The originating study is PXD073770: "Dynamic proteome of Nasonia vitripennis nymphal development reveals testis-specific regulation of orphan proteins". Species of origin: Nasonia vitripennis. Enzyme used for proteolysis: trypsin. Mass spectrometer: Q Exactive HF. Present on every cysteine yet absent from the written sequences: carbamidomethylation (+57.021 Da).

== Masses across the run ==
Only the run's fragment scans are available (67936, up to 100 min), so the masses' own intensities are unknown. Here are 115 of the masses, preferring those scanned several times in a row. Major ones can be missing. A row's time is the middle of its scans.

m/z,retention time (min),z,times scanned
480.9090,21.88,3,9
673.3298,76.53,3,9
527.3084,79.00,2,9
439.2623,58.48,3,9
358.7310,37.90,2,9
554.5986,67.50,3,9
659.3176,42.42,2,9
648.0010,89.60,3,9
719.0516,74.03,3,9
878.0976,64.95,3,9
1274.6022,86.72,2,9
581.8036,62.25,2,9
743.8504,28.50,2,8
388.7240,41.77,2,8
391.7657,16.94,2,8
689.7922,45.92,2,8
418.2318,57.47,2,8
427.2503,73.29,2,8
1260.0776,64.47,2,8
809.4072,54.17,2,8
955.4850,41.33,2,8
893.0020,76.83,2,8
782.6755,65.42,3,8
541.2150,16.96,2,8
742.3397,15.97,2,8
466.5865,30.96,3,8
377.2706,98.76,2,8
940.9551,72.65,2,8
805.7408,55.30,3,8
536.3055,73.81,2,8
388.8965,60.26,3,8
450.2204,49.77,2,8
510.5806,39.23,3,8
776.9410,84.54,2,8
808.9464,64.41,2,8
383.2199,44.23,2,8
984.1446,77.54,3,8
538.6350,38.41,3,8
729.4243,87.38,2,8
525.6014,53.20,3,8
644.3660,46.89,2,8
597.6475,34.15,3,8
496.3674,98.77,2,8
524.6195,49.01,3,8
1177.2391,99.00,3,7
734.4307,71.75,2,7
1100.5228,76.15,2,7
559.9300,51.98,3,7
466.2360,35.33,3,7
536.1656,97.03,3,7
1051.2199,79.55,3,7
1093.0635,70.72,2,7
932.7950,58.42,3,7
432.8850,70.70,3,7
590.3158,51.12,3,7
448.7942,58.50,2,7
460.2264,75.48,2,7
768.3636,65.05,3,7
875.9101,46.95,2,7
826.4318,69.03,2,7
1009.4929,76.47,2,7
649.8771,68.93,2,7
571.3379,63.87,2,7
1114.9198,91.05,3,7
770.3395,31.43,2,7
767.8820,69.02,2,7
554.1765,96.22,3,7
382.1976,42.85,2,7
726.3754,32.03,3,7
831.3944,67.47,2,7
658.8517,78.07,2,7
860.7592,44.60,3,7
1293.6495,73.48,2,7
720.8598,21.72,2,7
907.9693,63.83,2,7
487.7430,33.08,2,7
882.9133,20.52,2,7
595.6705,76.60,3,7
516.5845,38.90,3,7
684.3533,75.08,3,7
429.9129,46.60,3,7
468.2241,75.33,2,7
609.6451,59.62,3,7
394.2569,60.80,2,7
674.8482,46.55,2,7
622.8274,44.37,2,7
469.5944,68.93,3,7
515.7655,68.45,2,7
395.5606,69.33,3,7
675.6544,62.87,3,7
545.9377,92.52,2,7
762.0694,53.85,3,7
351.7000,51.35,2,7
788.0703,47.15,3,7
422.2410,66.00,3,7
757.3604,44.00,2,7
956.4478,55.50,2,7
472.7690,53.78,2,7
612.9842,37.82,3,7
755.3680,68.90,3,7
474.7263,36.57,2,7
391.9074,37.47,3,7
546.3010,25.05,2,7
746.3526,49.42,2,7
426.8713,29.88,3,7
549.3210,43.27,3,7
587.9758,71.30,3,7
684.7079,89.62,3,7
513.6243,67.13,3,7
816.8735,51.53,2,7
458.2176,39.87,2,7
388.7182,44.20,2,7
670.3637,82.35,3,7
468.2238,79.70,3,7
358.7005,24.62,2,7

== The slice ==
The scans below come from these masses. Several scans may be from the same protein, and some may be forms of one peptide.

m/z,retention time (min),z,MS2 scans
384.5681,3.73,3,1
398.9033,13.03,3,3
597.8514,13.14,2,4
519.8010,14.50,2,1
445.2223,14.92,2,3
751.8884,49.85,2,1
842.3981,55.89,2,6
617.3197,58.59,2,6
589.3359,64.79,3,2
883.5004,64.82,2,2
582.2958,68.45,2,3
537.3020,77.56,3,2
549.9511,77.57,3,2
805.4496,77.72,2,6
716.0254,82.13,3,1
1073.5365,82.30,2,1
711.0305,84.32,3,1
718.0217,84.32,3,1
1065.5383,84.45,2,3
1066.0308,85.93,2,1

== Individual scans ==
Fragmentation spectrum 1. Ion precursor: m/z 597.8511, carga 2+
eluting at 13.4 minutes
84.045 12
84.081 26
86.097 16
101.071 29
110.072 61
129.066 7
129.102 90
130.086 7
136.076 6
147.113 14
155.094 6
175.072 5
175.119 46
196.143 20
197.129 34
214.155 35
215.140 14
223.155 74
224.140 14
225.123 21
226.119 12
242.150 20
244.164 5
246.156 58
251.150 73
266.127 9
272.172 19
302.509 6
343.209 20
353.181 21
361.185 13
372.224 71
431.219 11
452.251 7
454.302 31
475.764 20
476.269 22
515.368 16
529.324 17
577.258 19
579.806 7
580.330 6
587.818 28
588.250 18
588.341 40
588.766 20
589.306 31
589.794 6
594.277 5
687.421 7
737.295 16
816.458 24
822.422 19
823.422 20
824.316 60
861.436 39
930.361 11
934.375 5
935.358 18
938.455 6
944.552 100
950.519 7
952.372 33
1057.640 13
Assignment: HIKEGDIVKR
How sure: near certain, 99%
Runners-up: nothing close
Fragment ions: y8+ (944.552), a2+ (223.155), b2+ (251.150), imm H (110.072), y1+ (175.119), imm K-NH3 (84.081), y7+ (816.458), y9++ (529.324), y4+ (515.368), imm L/I (86.097), y9+ (1057.640), imm E-H2O (84.045), y6+ (687.421)

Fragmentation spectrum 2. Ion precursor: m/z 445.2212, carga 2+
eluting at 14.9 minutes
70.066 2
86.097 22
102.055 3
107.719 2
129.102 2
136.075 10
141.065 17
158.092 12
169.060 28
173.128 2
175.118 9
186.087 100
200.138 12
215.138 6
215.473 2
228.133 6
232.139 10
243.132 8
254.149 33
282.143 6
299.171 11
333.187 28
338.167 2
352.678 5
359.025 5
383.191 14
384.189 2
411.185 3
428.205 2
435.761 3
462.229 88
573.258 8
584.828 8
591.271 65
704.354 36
Assignment: ANLEETGR
How sure: near certain, 99%
Runners-up: nothing close
Fragment ions: b2+ (186.087), y4+ (462.229), y5+ (591.271), y6+ (704.354), b2-NH3+ (169.060), y3+ (333.187), imm L/I (86.097), a2+ (158.092), NL-CO internal (200.138), b3+ (299.171), y2+ (232.139), y1+ (175.118), y5-H2O+ (573.258), LE internal (243.132), b3-NH3+ (282.143), LE-CO internal (215.138), NL internal (228.133), y6++ (352.678), imm E (102.055), b4-NH3+ (411.185)

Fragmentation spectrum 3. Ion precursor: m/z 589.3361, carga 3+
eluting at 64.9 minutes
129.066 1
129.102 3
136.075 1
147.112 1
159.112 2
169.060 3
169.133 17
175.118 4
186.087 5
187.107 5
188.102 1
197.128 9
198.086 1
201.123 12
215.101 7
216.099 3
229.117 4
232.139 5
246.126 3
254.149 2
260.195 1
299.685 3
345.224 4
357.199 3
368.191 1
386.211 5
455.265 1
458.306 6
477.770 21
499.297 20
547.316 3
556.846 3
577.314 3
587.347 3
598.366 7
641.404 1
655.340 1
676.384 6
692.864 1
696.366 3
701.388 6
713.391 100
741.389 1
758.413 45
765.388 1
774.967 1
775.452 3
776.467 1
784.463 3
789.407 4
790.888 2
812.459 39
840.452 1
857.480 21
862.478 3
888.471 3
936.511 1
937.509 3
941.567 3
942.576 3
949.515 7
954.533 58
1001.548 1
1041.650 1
Assignment: RTGAIVDVPVGNELLGR
How sure: near certain, 99%
Runners-up: nothing close
Fragment ions: b7+ (713.391), y9+ (954.533), y7+ (758.413), b8+ (812.459), y8+ (857.480), y9++ (477.770), b5+ (499.297), VP-CO internal (169.133), VP internal (197.128), VD internal (215.101), b6+ (598.366), y4+ (458.306), y6+ (701.388), VD-CO internal (187.107), y2+ (232.139), b4+ (386.211), y3+ (345.224), y1+ (175.118), y5+ (587.347), y9-NH3+ (937.509), b7++ (357.199), a8+ (784.463), b6++ (299.685), b7-NH3+ (696.366), PVG internal (254.149), GA internal (129.066), PVGN internal (368.191), y7-NH3+ (741.389), b9++ (455.265), y8-NH3+ (840.452)

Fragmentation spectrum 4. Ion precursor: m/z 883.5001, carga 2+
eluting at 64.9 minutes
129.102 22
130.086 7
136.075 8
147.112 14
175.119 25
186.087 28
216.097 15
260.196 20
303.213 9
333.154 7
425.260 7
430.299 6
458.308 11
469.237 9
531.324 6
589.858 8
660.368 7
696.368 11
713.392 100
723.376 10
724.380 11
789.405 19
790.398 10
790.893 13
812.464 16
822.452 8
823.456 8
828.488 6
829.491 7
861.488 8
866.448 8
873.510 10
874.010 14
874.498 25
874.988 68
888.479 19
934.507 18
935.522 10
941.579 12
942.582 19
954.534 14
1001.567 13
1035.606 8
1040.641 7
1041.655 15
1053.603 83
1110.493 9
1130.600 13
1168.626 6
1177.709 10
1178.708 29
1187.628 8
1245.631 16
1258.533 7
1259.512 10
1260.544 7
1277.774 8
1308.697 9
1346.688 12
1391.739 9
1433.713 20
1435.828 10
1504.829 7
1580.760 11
The same neutral mass as scan 3, in a different charge state and at about the same time. Shared peaks include that scan's b7+, b8+, y1+, y4+ and y9+.
Assignment: RTGAIVDVPVGNELLGR
How sure: very likely, 90%
Runners-up: nothing close
Fragment ions: b7+ (713.392), y10+ (1053.603), precursor-NH3++ (874.988), y1+ (175.119), precursor-H2O++ (874.498), b8+ (812.464), y9+ (954.534), y4+ (458.308), b7-NH3+ (696.368), b13+ (1308.697), y11+ (1168.626)
Probable co-eluting peptide: NTLGTVHVLVNNAGILK (2+), giving y1+ (147.112), b2+ (216.097), y2+ (260.196), y4+ (430.299), b7+ (723.376), y8+ (828.488), b9+ (935.522), y9+ (941.579), y10+ (1040.641), y11+ (1177.709)

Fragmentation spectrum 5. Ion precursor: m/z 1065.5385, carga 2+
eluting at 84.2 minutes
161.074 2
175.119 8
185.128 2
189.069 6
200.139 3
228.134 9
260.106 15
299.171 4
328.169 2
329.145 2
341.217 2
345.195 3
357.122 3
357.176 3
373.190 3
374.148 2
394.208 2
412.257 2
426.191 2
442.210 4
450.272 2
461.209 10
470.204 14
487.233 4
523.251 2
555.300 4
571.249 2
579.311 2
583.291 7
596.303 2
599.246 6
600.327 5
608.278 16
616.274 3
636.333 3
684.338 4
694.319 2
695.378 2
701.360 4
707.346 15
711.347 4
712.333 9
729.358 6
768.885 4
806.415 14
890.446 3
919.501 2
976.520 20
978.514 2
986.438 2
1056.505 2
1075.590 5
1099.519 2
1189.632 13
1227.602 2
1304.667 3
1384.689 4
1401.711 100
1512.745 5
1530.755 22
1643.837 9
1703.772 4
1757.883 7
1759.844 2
Assignment: GMALNLEPDNVGIVVFGNDR
How sure: near certain, 99%
Runners-up: nothing close
Fragment ions: y13+ (1401.711), y14+ (1530.755), y9+ (976.520), y5+ (608.278), b3+ (260.106), y6+ (707.346), y7+ (806.415), b5-NH3+ (470.204), y11+ (1189.632), y4+ (461.209), y15+ (1643.837), b7-NH3+ (712.333), LN internal (228.134), y1+ (175.119), y16+ (1757.883), b6-NH3+ (583.291), b2+ (189.069), b7+ (729.358), y10+ (1075.590), y14-H2O+ (1512.745), ALN internal (299.171), b5+ (487.233), y13-NH3+ (1384.689), b7-H2O+ (711.347), y13++ (701.360), b4+ (373.190), NLE internal (357.176), a4+ (345.195), y12+ (1304.667), LN-CO internal (200.139), y8+ (919.501), DNV internal (329.145), a2+ (161.074), LNL internal (341.217), ALNL internal (412.257), AL internal (185.128), PDNVGI internal (596.303)

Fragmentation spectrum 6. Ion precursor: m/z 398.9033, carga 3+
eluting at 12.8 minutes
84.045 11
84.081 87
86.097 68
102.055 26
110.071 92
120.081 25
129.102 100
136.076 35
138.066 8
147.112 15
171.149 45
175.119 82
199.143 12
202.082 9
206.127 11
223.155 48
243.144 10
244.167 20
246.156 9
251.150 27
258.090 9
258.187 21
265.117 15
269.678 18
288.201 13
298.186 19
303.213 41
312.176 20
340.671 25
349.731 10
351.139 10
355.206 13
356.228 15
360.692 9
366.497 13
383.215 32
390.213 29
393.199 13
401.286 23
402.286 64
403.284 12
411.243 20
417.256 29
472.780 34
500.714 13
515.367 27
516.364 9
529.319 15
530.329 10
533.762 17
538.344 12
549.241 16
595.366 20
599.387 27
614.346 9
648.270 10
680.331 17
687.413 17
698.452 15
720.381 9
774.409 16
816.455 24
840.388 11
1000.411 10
Same neutral mass as scan 1, in a different charge state. Recurring here: that scan's b2+, y1+, y4+, y6+, y7+ and y9++.
Assignment: HIKEGDIVKR
How sure: near certain, 99%
Runners-up: nothing close
Fragment ions: imm H (110.071), imm K-NH3 (84.081), y1+ (175.119), imm L/I (86.097), y3+ (402.286), a2+ (223.155), y2+ (303.213), y8++ (472.780), y4+ (515.367), b2+ (251.150), imm E (102.055), b6++ (340.671), y7+ (816.455), y4++ (258.187), y6+ (687.413), b6+ (680.331), y9++ (529.319), imm E-H2O (84.045)

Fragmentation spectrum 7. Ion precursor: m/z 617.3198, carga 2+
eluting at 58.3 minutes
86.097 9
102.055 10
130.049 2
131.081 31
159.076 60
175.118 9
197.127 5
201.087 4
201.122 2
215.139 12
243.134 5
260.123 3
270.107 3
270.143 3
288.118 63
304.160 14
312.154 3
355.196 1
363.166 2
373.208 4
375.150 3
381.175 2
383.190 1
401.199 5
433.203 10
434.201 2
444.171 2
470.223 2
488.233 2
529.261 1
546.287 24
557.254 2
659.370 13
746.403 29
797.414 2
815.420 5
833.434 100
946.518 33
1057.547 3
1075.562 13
Assignment: SAEISSILEER
How sure: near certain, 99%
Runners-up: nothing close
Fragment ions: y7+ (833.434), b3+ (288.118), b2+ (159.076), y8+ (946.518), a2+ (131.081), y6+ (746.403), y4+ (546.287), y2+ (304.160), y5+ (659.370), y9+ (1075.562), EI-CO internal (215.139), y3+ (433.203), imm E (102.055), y1+ (175.118), imm L/I (86.097), y7-H2O+ (815.420), b4+ (401.199), EI internal (243.134), AE internal (201.087), a4+ (373.208), a3+ (260.123), b3-H2O+ (270.107), y9-H2O+ (1057.547), b5+ (488.233), IS internal (201.122), b6-H2O+ (557.254), b5-H2O+ (470.223), y4-NH3+ (529.261), b4-H2O+ (383.190)

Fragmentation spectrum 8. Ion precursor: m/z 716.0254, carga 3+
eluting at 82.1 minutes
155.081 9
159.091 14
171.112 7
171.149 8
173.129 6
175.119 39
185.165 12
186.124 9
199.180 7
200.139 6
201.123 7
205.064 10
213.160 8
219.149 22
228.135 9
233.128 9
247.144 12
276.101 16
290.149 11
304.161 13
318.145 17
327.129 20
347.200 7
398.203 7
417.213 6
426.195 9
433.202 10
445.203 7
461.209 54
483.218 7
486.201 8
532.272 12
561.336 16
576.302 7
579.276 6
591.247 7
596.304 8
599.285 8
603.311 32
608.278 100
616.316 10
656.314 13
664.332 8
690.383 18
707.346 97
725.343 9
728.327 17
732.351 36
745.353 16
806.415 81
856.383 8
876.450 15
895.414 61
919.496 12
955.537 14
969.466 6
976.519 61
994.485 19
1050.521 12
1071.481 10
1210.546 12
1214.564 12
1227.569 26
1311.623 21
Compared with scan 5, this peptide measures about 15.99 Da heavier. Recurring here: that scan's y1+, y4+, y5+, y6+, y7+, y8+ and y9+. Shifted by that mass: that scan's b2+ to 205.064, b3+ to 276.101, b7+ to 745.353.
Assignment: GM[Oxidation]ALNLEPDNVGIVVFGNDR
How sure: near certain, 99%
Runners-up: nothing close
Fragment ions: y5+ (608.278), y6+ (707.346), y7+ (806.415), y9+ (976.519), y4+ (461.209), y1+ (175.119), b12+ (1227.569), VF-CO internal (219.149), PDN internal (327.129), b7-NH3+ (728.327), b7+ (745.353), b3+ (276.101), VF internal (247.144), b12-NH3+ (1210.546), y8+ (919.496), IV-CO internal (185.165), y2+ (290.149), b10+ (1071.481), b6+ (616.316), b2+ (205.064), PDNV internal (426.195), LN internal (228.135), b6-NH3+ (599.285), b5-NH3+ (486.201), IV internal (213.160), PDNVGI internal (596.304), PDNVG internal (483.218), GI internal (171.112), y5-NH3+ (591.247), LN-CO internal (200.139)

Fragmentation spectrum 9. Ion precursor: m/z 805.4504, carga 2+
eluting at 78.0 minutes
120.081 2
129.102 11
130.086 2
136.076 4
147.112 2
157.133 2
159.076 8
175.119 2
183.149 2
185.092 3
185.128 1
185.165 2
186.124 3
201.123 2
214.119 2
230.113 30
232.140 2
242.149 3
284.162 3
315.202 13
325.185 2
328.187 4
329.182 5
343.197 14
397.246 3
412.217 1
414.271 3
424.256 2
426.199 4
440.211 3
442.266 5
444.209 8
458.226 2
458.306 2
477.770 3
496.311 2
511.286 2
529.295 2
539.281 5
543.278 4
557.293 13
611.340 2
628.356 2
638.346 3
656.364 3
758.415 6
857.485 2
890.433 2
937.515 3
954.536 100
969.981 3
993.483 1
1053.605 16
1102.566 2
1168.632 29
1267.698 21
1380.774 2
Relative to scan 4, this peptide measures about 156.10 Da lighter. The peaks in common include that scan's y1+, y4+, y9+, y10+ and y11+. Shifted by that mass: scan 4's b7+ to 557.293 (b6+ here), b8+ to 656.364 (b7+ here).
Assignment: TGAIVDVPVGNELLGR
How sure: near certain, 99%
Runners-up: nothing close
Fragment ions: y9+ (954.536), b3+ (230.113), y11+ (1168.632), y12+ (1267.698), y10+ (1053.605), b4+ (343.197), b6+ (557.293), a4+ (315.202), b2+ (159.076), y7+ (758.415), b6-H2O+ (539.281), b5+ (442.266), IVD internal (328.187), b7+ (656.364), y9-NH3+ (937.515), a5+ (414.271), GAI internal (242.149), y9++ (477.770), b7-H2O+ (638.346), y8+ (857.485), b4-H2O+ (325.185), y2+ (232.140), b5-H2O+ (424.256), y1+ (175.119), y4+ (458.306), AI-CO internal (157.133), y13+ (1380.774), a6+ (529.295), AI internal (185.128)

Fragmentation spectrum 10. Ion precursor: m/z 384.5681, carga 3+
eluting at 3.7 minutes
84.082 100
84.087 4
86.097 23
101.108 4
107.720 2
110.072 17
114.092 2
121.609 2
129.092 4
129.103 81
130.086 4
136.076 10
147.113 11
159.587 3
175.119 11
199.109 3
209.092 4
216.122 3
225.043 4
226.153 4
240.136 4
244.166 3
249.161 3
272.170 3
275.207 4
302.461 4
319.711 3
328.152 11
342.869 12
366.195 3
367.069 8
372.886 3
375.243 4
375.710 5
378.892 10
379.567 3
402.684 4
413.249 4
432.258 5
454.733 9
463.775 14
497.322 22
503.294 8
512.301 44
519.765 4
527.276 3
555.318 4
Assignment: KPTAEKPKPR
How sure: near certain, 99%
Runners-up: nothing close
Fragment ions: imm K-NH3 (84.082), y9++ (512.301), y4+ (497.322), y8++ (463.775), y1+ (175.119), precursor-NH3+++ (378.892), y9-H2O++ (503.294), b8-NH3++ (432.258), a1+ (101.108), y7++ (413.249), b2+ (226.153), y4++ (249.161), y2+ (272.170), b5+ (527.276)

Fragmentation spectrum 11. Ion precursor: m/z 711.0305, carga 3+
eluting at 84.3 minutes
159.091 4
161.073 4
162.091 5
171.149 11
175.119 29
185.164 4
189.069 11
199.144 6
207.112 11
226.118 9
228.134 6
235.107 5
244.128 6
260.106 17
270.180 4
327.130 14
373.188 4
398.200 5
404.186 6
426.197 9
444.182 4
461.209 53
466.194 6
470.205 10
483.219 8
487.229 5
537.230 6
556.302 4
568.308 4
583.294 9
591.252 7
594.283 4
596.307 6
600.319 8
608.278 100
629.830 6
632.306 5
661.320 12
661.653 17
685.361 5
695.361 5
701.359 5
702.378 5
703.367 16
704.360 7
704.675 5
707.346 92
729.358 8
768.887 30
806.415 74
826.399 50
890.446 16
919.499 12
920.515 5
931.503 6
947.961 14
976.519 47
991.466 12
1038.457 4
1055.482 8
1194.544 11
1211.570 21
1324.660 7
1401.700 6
Assignment: GMALNLEPDNVGIVVFGNDR as its M+1 isotope
How sure: near certain, 99%
Runners-up: nothing close
Fragment ions: y5+ (608.278), y6+ (707.346), y7+ (806.415), y4+ (461.209), y9+ (976.519), y1+ (175.119), b12+ (1211.570), b3+ (260.106), PDN internal (327.130), y8+ (919.499), b2+ (189.069), b12-NH3+ (1194.544), VV-CO internal (171.149), b5-NH3+ (470.205), PDNV internal (426.197), b6-NH3+ (583.294), b7+ (729.358), b10+ (1055.482), PDNVG internal (483.219), b6+ (600.319), b13+ (1324.660), y5-NH3+ (591.252), y13+ (1401.700), LN internal (228.134), VV internal (199.144), PDNVGI internal (596.307), y3+ (404.186), y13++ (701.359), b5+ (487.229), VGI internal (270.180), a2+ (161.073), b4+ (373.188), y4-NH3+ (444.182), b10-NH3+ (1038.457)

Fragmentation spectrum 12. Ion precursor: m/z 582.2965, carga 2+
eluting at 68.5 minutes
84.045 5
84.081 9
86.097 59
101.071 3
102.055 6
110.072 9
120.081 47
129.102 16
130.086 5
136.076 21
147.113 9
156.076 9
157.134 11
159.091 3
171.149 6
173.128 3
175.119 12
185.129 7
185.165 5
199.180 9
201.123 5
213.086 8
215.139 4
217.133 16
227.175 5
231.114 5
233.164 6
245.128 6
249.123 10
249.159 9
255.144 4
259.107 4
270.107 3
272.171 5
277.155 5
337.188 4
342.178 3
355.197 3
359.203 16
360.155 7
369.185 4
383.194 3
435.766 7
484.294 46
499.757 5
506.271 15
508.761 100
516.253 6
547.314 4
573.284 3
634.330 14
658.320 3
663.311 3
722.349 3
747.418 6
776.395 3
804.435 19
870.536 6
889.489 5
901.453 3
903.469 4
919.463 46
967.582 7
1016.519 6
Assignment: not identified

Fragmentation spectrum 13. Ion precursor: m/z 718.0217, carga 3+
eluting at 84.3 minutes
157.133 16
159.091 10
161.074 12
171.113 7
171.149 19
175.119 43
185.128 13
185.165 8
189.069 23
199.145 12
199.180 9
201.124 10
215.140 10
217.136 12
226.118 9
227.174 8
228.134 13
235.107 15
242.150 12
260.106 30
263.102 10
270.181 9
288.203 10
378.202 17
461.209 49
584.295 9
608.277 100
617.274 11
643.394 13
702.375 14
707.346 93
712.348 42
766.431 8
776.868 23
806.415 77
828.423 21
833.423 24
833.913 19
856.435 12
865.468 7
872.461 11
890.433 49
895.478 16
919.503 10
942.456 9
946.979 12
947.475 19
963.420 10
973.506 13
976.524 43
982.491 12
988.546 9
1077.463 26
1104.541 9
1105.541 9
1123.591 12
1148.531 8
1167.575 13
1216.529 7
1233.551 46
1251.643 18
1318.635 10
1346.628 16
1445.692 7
Relative to scan 5, this peptide measures about 21.98 Da heavier. Recurring here: that scan's b3+, y1+, y4+, y5+, y6+, y7+, y8+ and y9+.
Assignment: GMALNLEPDNVGIVVFGNDR and a sodium ion in place of a proton (+21.982 Da), position not fixed by the fragments
How sure: very likely, 90%
Runners-up: nothing close
Fragment ions: y5+ (608.277), y6+ (707.346), y7+ (806.415), y16++ (890.433), y4+ (461.209), b12+ (1233.551), y9+ (976.524), y1+ (175.119), precursor-NH3+++ (712.348), b3+ (260.106), b10+ (1077.463), y14++ (776.868), b2+ (189.069), VV-CO internal (171.149), y17++ 13C (947.475), AL-CO internal (157.133), b13+ (1346.628), AL internal (185.128), LN internal (228.134), y18++ (982.491), VV internal (199.145), y17++ (946.979), a2+ (161.074), y8+ (919.503), a13+ (1318.635), b9+ (963.420), VGI internal (270.181), b12-NH3+ (1216.529), GI internal (171.113), b14+ (1445.692)

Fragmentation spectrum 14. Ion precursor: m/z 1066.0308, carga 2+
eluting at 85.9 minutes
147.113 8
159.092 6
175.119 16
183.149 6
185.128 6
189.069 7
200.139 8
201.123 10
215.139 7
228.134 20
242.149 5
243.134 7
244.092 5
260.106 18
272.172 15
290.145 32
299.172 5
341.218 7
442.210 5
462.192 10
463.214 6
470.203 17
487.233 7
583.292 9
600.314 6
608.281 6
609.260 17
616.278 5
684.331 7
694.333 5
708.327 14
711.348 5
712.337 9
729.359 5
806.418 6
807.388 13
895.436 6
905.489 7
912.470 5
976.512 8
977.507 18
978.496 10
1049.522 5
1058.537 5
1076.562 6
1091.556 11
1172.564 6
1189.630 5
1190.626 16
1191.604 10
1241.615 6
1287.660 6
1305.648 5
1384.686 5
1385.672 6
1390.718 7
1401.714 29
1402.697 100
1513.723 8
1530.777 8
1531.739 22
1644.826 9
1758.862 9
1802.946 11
Compared with scan 5, this peptide measures about 0.98 Da heavier. Shared peaks include scan 5's b2+, b3+, b5+, b7+ and y1+. Shifted by that mass: that scan's y4+ to 462.192, y5+ to 609.260, y6+ to 708.327, y7+ to 807.388, y9+ to 977.507.
Assignment: GMALNLEPDNVGIVVFGN[Deamidated]DR
How sure: near certain, 98%
Runners-up: nothing close
Fragment ions: y13+ (1402.697), y2+ (290.145), y14+ (1531.739), LN internal (228.134), b3+ (260.106), y9+ (977.507), y5+ (609.260), b5-NH3+ (470.203), y1+ (175.119), y11+ (1190.626), y6+ (708.327), y7+ (807.388), y4+ (462.192), y15+ (1644.826), b6-NH3+ (583.292), b7-NH3+ (712.337), y16+ (1758.862), y14-H2O+ (1513.723), LN-CO internal (200.139), LE-CO internal (215.139), LE internal (243.134), LNL internal (341.218), b5+ (487.233), b2+ (189.069), b6+ (600.314), y13-NH3+ (1385.672), AL internal (185.128), y10+ (1076.562), ALN internal (299.172), b7-H2O+ (711.348), b7+ (729.359), y13-H2O+ (1384.686), y12+ (1305.648)

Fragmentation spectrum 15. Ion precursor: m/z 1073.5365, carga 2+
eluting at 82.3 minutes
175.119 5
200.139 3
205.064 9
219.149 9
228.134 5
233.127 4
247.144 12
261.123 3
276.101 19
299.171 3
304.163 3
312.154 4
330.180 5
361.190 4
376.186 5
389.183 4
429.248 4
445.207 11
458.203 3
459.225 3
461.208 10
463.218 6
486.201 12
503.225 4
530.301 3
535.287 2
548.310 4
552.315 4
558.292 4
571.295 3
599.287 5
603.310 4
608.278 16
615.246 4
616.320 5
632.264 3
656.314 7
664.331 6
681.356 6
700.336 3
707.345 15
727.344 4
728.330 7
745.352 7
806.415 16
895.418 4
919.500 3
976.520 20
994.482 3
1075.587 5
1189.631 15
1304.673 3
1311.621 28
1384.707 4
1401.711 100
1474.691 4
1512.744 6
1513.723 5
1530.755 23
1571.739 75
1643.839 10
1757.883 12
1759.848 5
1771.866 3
Same neutral mass as scan 8, in a different charge state and at about the same time. Shared peaks include scan 8's b7+, y1+, y4+, y5+, y6+, y7+, y8+ and y9+.
Assignment: GM[Oxidation]ALNLEPDNVGIVVFGNDR
How sure: near certain, 99%
Runners-up: nothing close
Fragment ions: y13+ (1401.711), y14+ (1530.755), y9+ (976.520), b3+ (276.101), y5+ (608.278), y7+ (806.415), y11+ (1189.631), y6+ (707.345), VF internal (247.144), y16+ (1757.883), b5-NH3+ (486.201), y15+ (1643.839), y4+ (461.208), VF-CO internal (219.149), b2+ (205.064), b7-NH3+ (728.330), b7+ (745.352), b7-CH4SO+ (681.356), y14-H2O+ (1512.744), y1+ (175.119), b6-NH3+ (599.287), LN internal (228.134), y14-NH3+ (1513.723), y10+ (1075.587), b4+ (389.183), a4+ (361.190), b6-CH4SO+ (552.315), b7-H2O+ (727.344), b5+ (503.225), LN-CO internal (200.139), ALN internal (299.171), y8+ (919.500), VFG internal (304.163)

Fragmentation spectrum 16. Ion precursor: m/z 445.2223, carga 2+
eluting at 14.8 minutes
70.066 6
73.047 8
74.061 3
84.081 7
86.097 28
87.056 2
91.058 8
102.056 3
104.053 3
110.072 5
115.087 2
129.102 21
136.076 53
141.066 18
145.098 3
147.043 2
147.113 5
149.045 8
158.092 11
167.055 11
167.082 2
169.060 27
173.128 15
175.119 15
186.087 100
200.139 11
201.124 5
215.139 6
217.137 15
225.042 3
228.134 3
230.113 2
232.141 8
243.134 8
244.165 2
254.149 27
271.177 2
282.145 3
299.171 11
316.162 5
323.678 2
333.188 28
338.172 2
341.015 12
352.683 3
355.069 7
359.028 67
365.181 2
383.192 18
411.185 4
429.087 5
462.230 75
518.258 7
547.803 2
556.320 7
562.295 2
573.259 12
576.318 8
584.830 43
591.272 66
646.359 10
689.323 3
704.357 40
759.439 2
The same precursor as scan 2 and at about the same time. Recurring here: scan 2's b3+, y1+, y2+, y3+, y4+, y5+, y6+ and y6++.
Assignment: ANLEETGR
How sure: near certain, 99%
Runners-up: nothing close
Fragment ions: b2+ (186.087), y4+ (462.230), y5+ (591.272), y6+ (704.357), imm L/I (86.097), y3+ (333.188), b2-NH3+ (169.060), y1+ (175.119), y5-H2O+ (573.259), b3+ (299.171), NL-CO internal (200.139), a2+ (158.092), LE internal (243.134), y2+ (232.141), LE-CO internal (215.139), y3-NH3+ (316.162), b4-NH3+ (411.185), imm E (102.056), NL internal (228.134), b3-NH3+ (282.145), y6++ (352.683), imm T (74.061), a3+ (271.177), imm N (87.056)

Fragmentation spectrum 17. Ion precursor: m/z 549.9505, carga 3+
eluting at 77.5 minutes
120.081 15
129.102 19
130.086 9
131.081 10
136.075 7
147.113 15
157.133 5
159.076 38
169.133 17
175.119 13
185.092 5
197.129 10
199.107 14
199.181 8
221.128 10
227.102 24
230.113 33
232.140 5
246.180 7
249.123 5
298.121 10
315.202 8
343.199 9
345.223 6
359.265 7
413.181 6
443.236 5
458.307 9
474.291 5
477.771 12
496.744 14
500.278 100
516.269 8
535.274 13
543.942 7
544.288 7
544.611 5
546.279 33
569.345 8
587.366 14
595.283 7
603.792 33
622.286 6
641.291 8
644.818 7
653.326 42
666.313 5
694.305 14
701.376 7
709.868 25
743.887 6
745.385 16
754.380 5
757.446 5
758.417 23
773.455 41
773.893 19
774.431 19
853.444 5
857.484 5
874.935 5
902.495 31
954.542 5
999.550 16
Relative to scan 9, this peptide measures about 37.94 Da heavier. Recurring here: that scan's b4+, y1+, y2+, y4+, y7+, y8+, y9+ and y9++. Shifted by that mass: scan 9's b7+ to 694.305.
Assignment: TGAIVDVPVGNELLGR, carrying a calcium ion in place of two protons (+37.947 Da) at an undetermined site
How sure: very likely, 90%
Runners-up: nothing close
Fragment ions: y12++ (653.326), b2+ (159.076), b3+ (230.113), y11++ (603.792), y13++ (709.868), y7+ (758.417), y15++ (773.893), y14++ (745.385), b7+ (694.305), y1+ (175.119), y9++ (477.771), a2+ (131.081), b4+ (343.199), y4+ (458.307), y15+++ (516.269), y5-H2O+ (569.345), a4+ (315.202), precursor-H2O+++ (543.942), y11-NH3++ (595.283), y12-NH3++ (644.818), y3+ (345.223), y8+ (857.484), a7+ (666.313), y9+ (954.542), y2+ (232.140)

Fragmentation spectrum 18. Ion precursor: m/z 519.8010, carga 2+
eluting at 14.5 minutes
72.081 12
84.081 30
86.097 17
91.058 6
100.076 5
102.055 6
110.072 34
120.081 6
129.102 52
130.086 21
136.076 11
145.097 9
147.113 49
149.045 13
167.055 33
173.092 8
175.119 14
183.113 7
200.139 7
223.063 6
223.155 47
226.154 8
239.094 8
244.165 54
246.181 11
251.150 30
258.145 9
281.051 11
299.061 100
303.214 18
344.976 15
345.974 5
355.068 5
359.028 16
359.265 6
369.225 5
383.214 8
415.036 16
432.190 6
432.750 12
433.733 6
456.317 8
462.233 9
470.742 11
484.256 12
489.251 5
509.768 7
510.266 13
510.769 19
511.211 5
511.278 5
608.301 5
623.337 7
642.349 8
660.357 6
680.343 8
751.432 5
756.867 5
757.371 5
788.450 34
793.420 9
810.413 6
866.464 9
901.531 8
Relative to scan 1, this peptide measures about 156.10 Da lighter. Recurring here: scan 1's b2+. Shifted by that mass: that scan's y4+ to 359.265 (y3+ here), y7+ to 660.357 (y6+ here), y8+ to 788.450 (y7+ here), y9+ to 901.531 (y8+ here).
Assignment: HIKEGDIVK
How sure: near certain, 99%
Runners-up: nothing close
Fragment ions: y1-H2O+ (129.102), y1+ (147.113), a2+ (223.155), imm H (110.072), y7+ (788.450), b2+ (251.150), imm K-NH3 (84.081), y1-NH3+ (130.086), imm L/I (86.097), imm V (72.081), y2+ (246.181), b7+ (793.420), y8+ (901.531), y6-H2O+ (642.349), imm E (102.055), y6+ (660.357), y3+ (359.265)

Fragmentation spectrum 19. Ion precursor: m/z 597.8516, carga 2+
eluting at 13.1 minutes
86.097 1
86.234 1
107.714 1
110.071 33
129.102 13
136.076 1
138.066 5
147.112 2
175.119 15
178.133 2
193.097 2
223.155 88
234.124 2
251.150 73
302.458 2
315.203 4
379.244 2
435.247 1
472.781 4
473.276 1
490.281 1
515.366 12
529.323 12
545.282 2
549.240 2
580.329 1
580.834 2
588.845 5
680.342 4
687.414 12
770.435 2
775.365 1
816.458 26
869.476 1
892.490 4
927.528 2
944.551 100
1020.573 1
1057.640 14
Same neutral mass as scan 6, at another charge and at about the same time. Shared peaks include scan 6's b2+, b6+, y1+, y4+, y6+, y7+, y8++ and y9++.
Assignment: HIKEGDIVKR
How sure: near certain, 99%
Runners-up: nothing close
Fragment ions: y8+ (944.551), a2+ (223.155), b2+ (251.150), imm H (110.071), y7+ (816.458), y1+ (175.119), y9+ (1057.640), y4+ (515.366), y6+ (687.414), y9++ (529.323), precursor-H2O++ (588.845), y8++ (472.781), b6+ (680.342), b8+ (892.490), b3+ (379.244), y8-NH3+ (927.528), imm L/I (86.097), b9+ (1020.573), b4-H2O+ (490.281)

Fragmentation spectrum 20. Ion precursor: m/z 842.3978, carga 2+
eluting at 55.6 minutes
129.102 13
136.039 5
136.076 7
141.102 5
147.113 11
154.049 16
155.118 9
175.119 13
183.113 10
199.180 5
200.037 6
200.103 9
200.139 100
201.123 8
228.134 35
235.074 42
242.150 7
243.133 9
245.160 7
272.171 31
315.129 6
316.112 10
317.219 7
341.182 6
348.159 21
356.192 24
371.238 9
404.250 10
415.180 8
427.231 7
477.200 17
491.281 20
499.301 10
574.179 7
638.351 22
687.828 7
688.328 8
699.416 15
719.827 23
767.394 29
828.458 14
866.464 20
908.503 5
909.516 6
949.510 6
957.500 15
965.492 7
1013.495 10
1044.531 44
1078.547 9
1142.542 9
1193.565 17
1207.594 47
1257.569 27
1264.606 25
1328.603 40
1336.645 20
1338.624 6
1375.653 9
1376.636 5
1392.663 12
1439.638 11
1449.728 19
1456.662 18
Assignment: NIQADEM[Oxidation]VEFSSGLK
How sure: near certain, 99%
Runners-up: nothing close
Fragment ions: a2+ (200.139), y12+ (1328.603), b2+ (228.134), y7+ (767.394), y11+ (1257.569), y12-CH4SO+ (1264.606), b3+ (356.192), y13-H2O++ (719.827), y6+ (638.351), y8+ (866.464), y5+ (491.281), y13+ (1456.662), y11-CH4SO+ (1193.565), y1-H2O+ (129.102), y13-CH4SO+ (1392.663), y1+ (147.113), y13-NH3+ (1439.638), y9+ (1013.495), ADE internal (316.112), y4+ (404.250), QA internal (200.103), y10+ (1142.542), y10-CH4SO+ (1078.547), y3+ (317.219), b4+ (427.231), IQ internal (242.150), QAD internal (315.129)
Probable co-eluting peptide: SM[Oxidation]LEYSEESIQVPR (2+), giving y1+ (175.119), b2+ (235.074), y2+ (272.171), b3+ (348.159), y3+ (371.238), b4+ (477.200), y4+ (499.301), y6+ (699.416), y7+ (828.458), y8+ (957.500), y9+ (1044.531), y10+ (1207.594), y11+ (1336.645), y12+ (1449.728)

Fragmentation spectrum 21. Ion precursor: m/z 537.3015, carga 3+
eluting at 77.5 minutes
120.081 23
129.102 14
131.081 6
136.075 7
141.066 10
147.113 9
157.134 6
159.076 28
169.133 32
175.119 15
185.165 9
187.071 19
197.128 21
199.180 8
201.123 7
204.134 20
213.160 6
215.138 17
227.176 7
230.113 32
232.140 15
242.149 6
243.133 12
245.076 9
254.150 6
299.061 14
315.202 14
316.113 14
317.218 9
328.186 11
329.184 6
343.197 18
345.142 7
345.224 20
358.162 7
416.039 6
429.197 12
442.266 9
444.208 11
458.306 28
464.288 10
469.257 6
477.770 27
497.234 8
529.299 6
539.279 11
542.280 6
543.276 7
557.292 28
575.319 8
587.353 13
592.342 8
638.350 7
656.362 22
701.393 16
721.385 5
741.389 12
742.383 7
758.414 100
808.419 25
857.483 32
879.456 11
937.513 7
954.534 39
Same neutral mass as scan 9, in a different charge state. The peaks in common include that scan's b7+, y1+, y2+, y4+, y7+, y8+, y9+ and y9++.
Assignment: TGAIVDVPVGNELLGR
How sure: near certain, 99%
Runners-up: nothing close
Fragment ions: y7+ (758.414), y9+ (954.534), VP-CO internal (169.133), y8+ (857.483), b3+ (230.113), b6+ (557.292), y4+ (458.306), b2+ (159.076), y9++ (477.770), b7+ (656.362), VP internal (197.128), y3+ (345.224), b4+ (343.197), EL-CO internal (215.138), y6+ (701.393), y2+ (232.140), y1+ (175.119), a4+ (315.202), y5+ (587.353), y7-NH3+ (741.389), EL internal (243.133), b6-H2O+ (539.279), IVD internal (328.186), b2-H2O+ (141.066), b5+ (442.266), IV-CO internal (185.165), LL-CO internal (199.180), PVGNE internal (497.234), b7-H2O+ (638.350), LL internal (227.176), y9-NH3+ (937.513), y9-NH3++ (469.257), a2+ (131.081), PVG internal (254.150), a6+ (529.299), IV internal (213.160), GAI internal (242.149)

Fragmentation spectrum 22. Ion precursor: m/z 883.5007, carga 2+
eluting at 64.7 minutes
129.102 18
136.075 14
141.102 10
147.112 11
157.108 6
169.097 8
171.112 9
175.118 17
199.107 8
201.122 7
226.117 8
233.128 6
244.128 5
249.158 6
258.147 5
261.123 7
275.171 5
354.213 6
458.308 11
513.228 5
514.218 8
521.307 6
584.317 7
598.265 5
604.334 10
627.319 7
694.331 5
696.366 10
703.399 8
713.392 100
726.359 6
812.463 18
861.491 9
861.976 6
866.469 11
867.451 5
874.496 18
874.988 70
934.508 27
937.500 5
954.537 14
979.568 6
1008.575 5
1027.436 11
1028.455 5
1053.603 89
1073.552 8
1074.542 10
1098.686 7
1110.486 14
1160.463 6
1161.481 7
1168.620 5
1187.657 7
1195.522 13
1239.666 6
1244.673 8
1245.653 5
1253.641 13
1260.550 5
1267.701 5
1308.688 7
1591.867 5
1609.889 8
The same neutral mass as scan 3, in a different charge state and at about the same time. Shared peaks include scan 3's b7+, b8+, y1+, y4+ and y9+.
Assignment: RTGAIVDVPVGNELLGR
How sure: near certain, 99%
Runners-up: nothing close
Fragment ions: b7+ (713.392), y10+ (1053.603), precursor-NH3++ (874.988), precursor-H2O++ (874.496), b8+ (812.463), y1+ (175.118), y9+ (954.537), y4+ (458.308), b7-NH3+ (696.366), LG internal (171.112), y16+ (1609.889), b13+ (1308.688), y1-H2O+ (157.108), b16+ (1591.867), y11+ (1168.620), b10+ (1008.575), y9-NH3+ (937.500), y12+ (1267.701)

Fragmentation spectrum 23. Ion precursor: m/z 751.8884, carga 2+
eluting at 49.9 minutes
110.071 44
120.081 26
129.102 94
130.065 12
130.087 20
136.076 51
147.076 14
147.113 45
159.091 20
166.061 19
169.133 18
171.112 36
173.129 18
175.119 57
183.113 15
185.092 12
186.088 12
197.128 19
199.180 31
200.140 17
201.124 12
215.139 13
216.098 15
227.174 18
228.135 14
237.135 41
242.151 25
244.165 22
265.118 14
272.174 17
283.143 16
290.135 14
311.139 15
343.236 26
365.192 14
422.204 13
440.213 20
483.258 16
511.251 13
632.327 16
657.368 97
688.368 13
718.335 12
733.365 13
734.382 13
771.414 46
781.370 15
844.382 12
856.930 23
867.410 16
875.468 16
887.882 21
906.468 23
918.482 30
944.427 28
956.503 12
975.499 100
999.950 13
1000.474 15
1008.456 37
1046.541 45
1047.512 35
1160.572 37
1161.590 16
Assignment: LGATNAGFNPGSLQR
How sure: near certain, 99%
Runners-up: nothing close
Fragment ions: y9+ (975.499), y6+ (657.368), y1+ (175.119), y7+ (771.414), y10+ (1046.541), y11+ (1160.572), b2+ (171.112), y8+ (918.482), imm F (120.081), b3+ (242.151), b5-NH3+ (440.213), PGSLQ internal (483.258), b11+ (1000.474), b6-NH3+ (511.251)

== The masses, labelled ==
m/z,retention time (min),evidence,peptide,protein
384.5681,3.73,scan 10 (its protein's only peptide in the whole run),KPTAEKPKPR,Nose resistant-to-fluoxetine protein N-terminal domain-containing protein (A0A7M7M7K3) (rests on one peptide)
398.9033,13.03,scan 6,HIKEGDIVKR,ATP synthase subunit alpha (A0A7M6UW39)
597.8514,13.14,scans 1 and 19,HIKEGDIVKR,ATP synthase subunit alpha (A0A7M6UW39)
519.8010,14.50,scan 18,HIKEGDIVK,ATP synthase subunit alpha (A0A7M6UW39)
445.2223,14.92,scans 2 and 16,ANLEETGR,ATP synthase subunit alpha (A0A7M6UW39)
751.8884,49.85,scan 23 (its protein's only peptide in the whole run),LGATNAGFNPGSLQR,Major facilitator superfamily (MFS) profile domain-containing protein (A0A7M7QDF0) (rests on one peptide)
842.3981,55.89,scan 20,NIQADEM[Oxidation]VEFSSGLK,ATP synthase subunit alpha (A0A7M6UW39)
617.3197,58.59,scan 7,SAEISSILEER,ATP synthase subunit alpha (A0A7M6UW39)
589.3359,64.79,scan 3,RTGAIVDVPVGNELLGR,ATP synthase subunit alpha (A0A7M6UW39)
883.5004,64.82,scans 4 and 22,RTGAIVDVPVGNELLGR,ATP synthase subunit alpha (A0A7M6UW39)
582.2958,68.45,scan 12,unassigned,-
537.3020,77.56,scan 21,TGAIVDVPVGNELLGR,ATP synthase subunit alpha (A0A7M6UW39)
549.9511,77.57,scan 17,TGAIVDVPVGNELLGR with a calcium ion in place of two protons (+37.947 Da) (unlocalised),ATP synthase subunit alpha (A0A7M6UW39)
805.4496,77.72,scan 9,TGAIVDVPVGNELLGR,ATP synthase subunit alpha (A0A7M6UW39)
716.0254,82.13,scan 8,GM[Oxidation]ALNLEPDNVGIVVFGNDR,ATP synthase subunit alpha (A0A7M6UW39)
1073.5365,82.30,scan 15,GM[Oxidation]ALNLEPDNVGIVVFGNDR,ATP synthase subunit alpha (A0A7M6UW39)
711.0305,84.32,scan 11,GMALNLEPDNVGIVVFGNDR as its M+1 isotope,ATP synthase subunit alpha (A0A7M6UW39)
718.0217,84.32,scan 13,GMALNLEPDNVGIVVFGNDR with a sodium ion in place of a proton (+21.982 Da); the site is not settled,ATP synthase subunit alpha (A0A7M6UW39)
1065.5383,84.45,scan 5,GMALNLEPDNVGIVVFGNDR,ATP synthase subunit alpha (A0A7M6UW39)
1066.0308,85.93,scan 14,GMALNLEPDNVGIVVFGN[Deamidated]DR,ATP synthase subunit alpha (A0A7M6UW39)

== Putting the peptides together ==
- Scans 1, 2, 3, 4, 5, 6, 7, 8, 9, 11, 13, 14, 15, 16, 17, 18, 19, 20, 21 and 22: 8 peptides of ATP synthase subunit alpha (100118763, A0A7M6UW39). These scans cover residues 41-51, 59-66 and 82-142 of its 546 residues.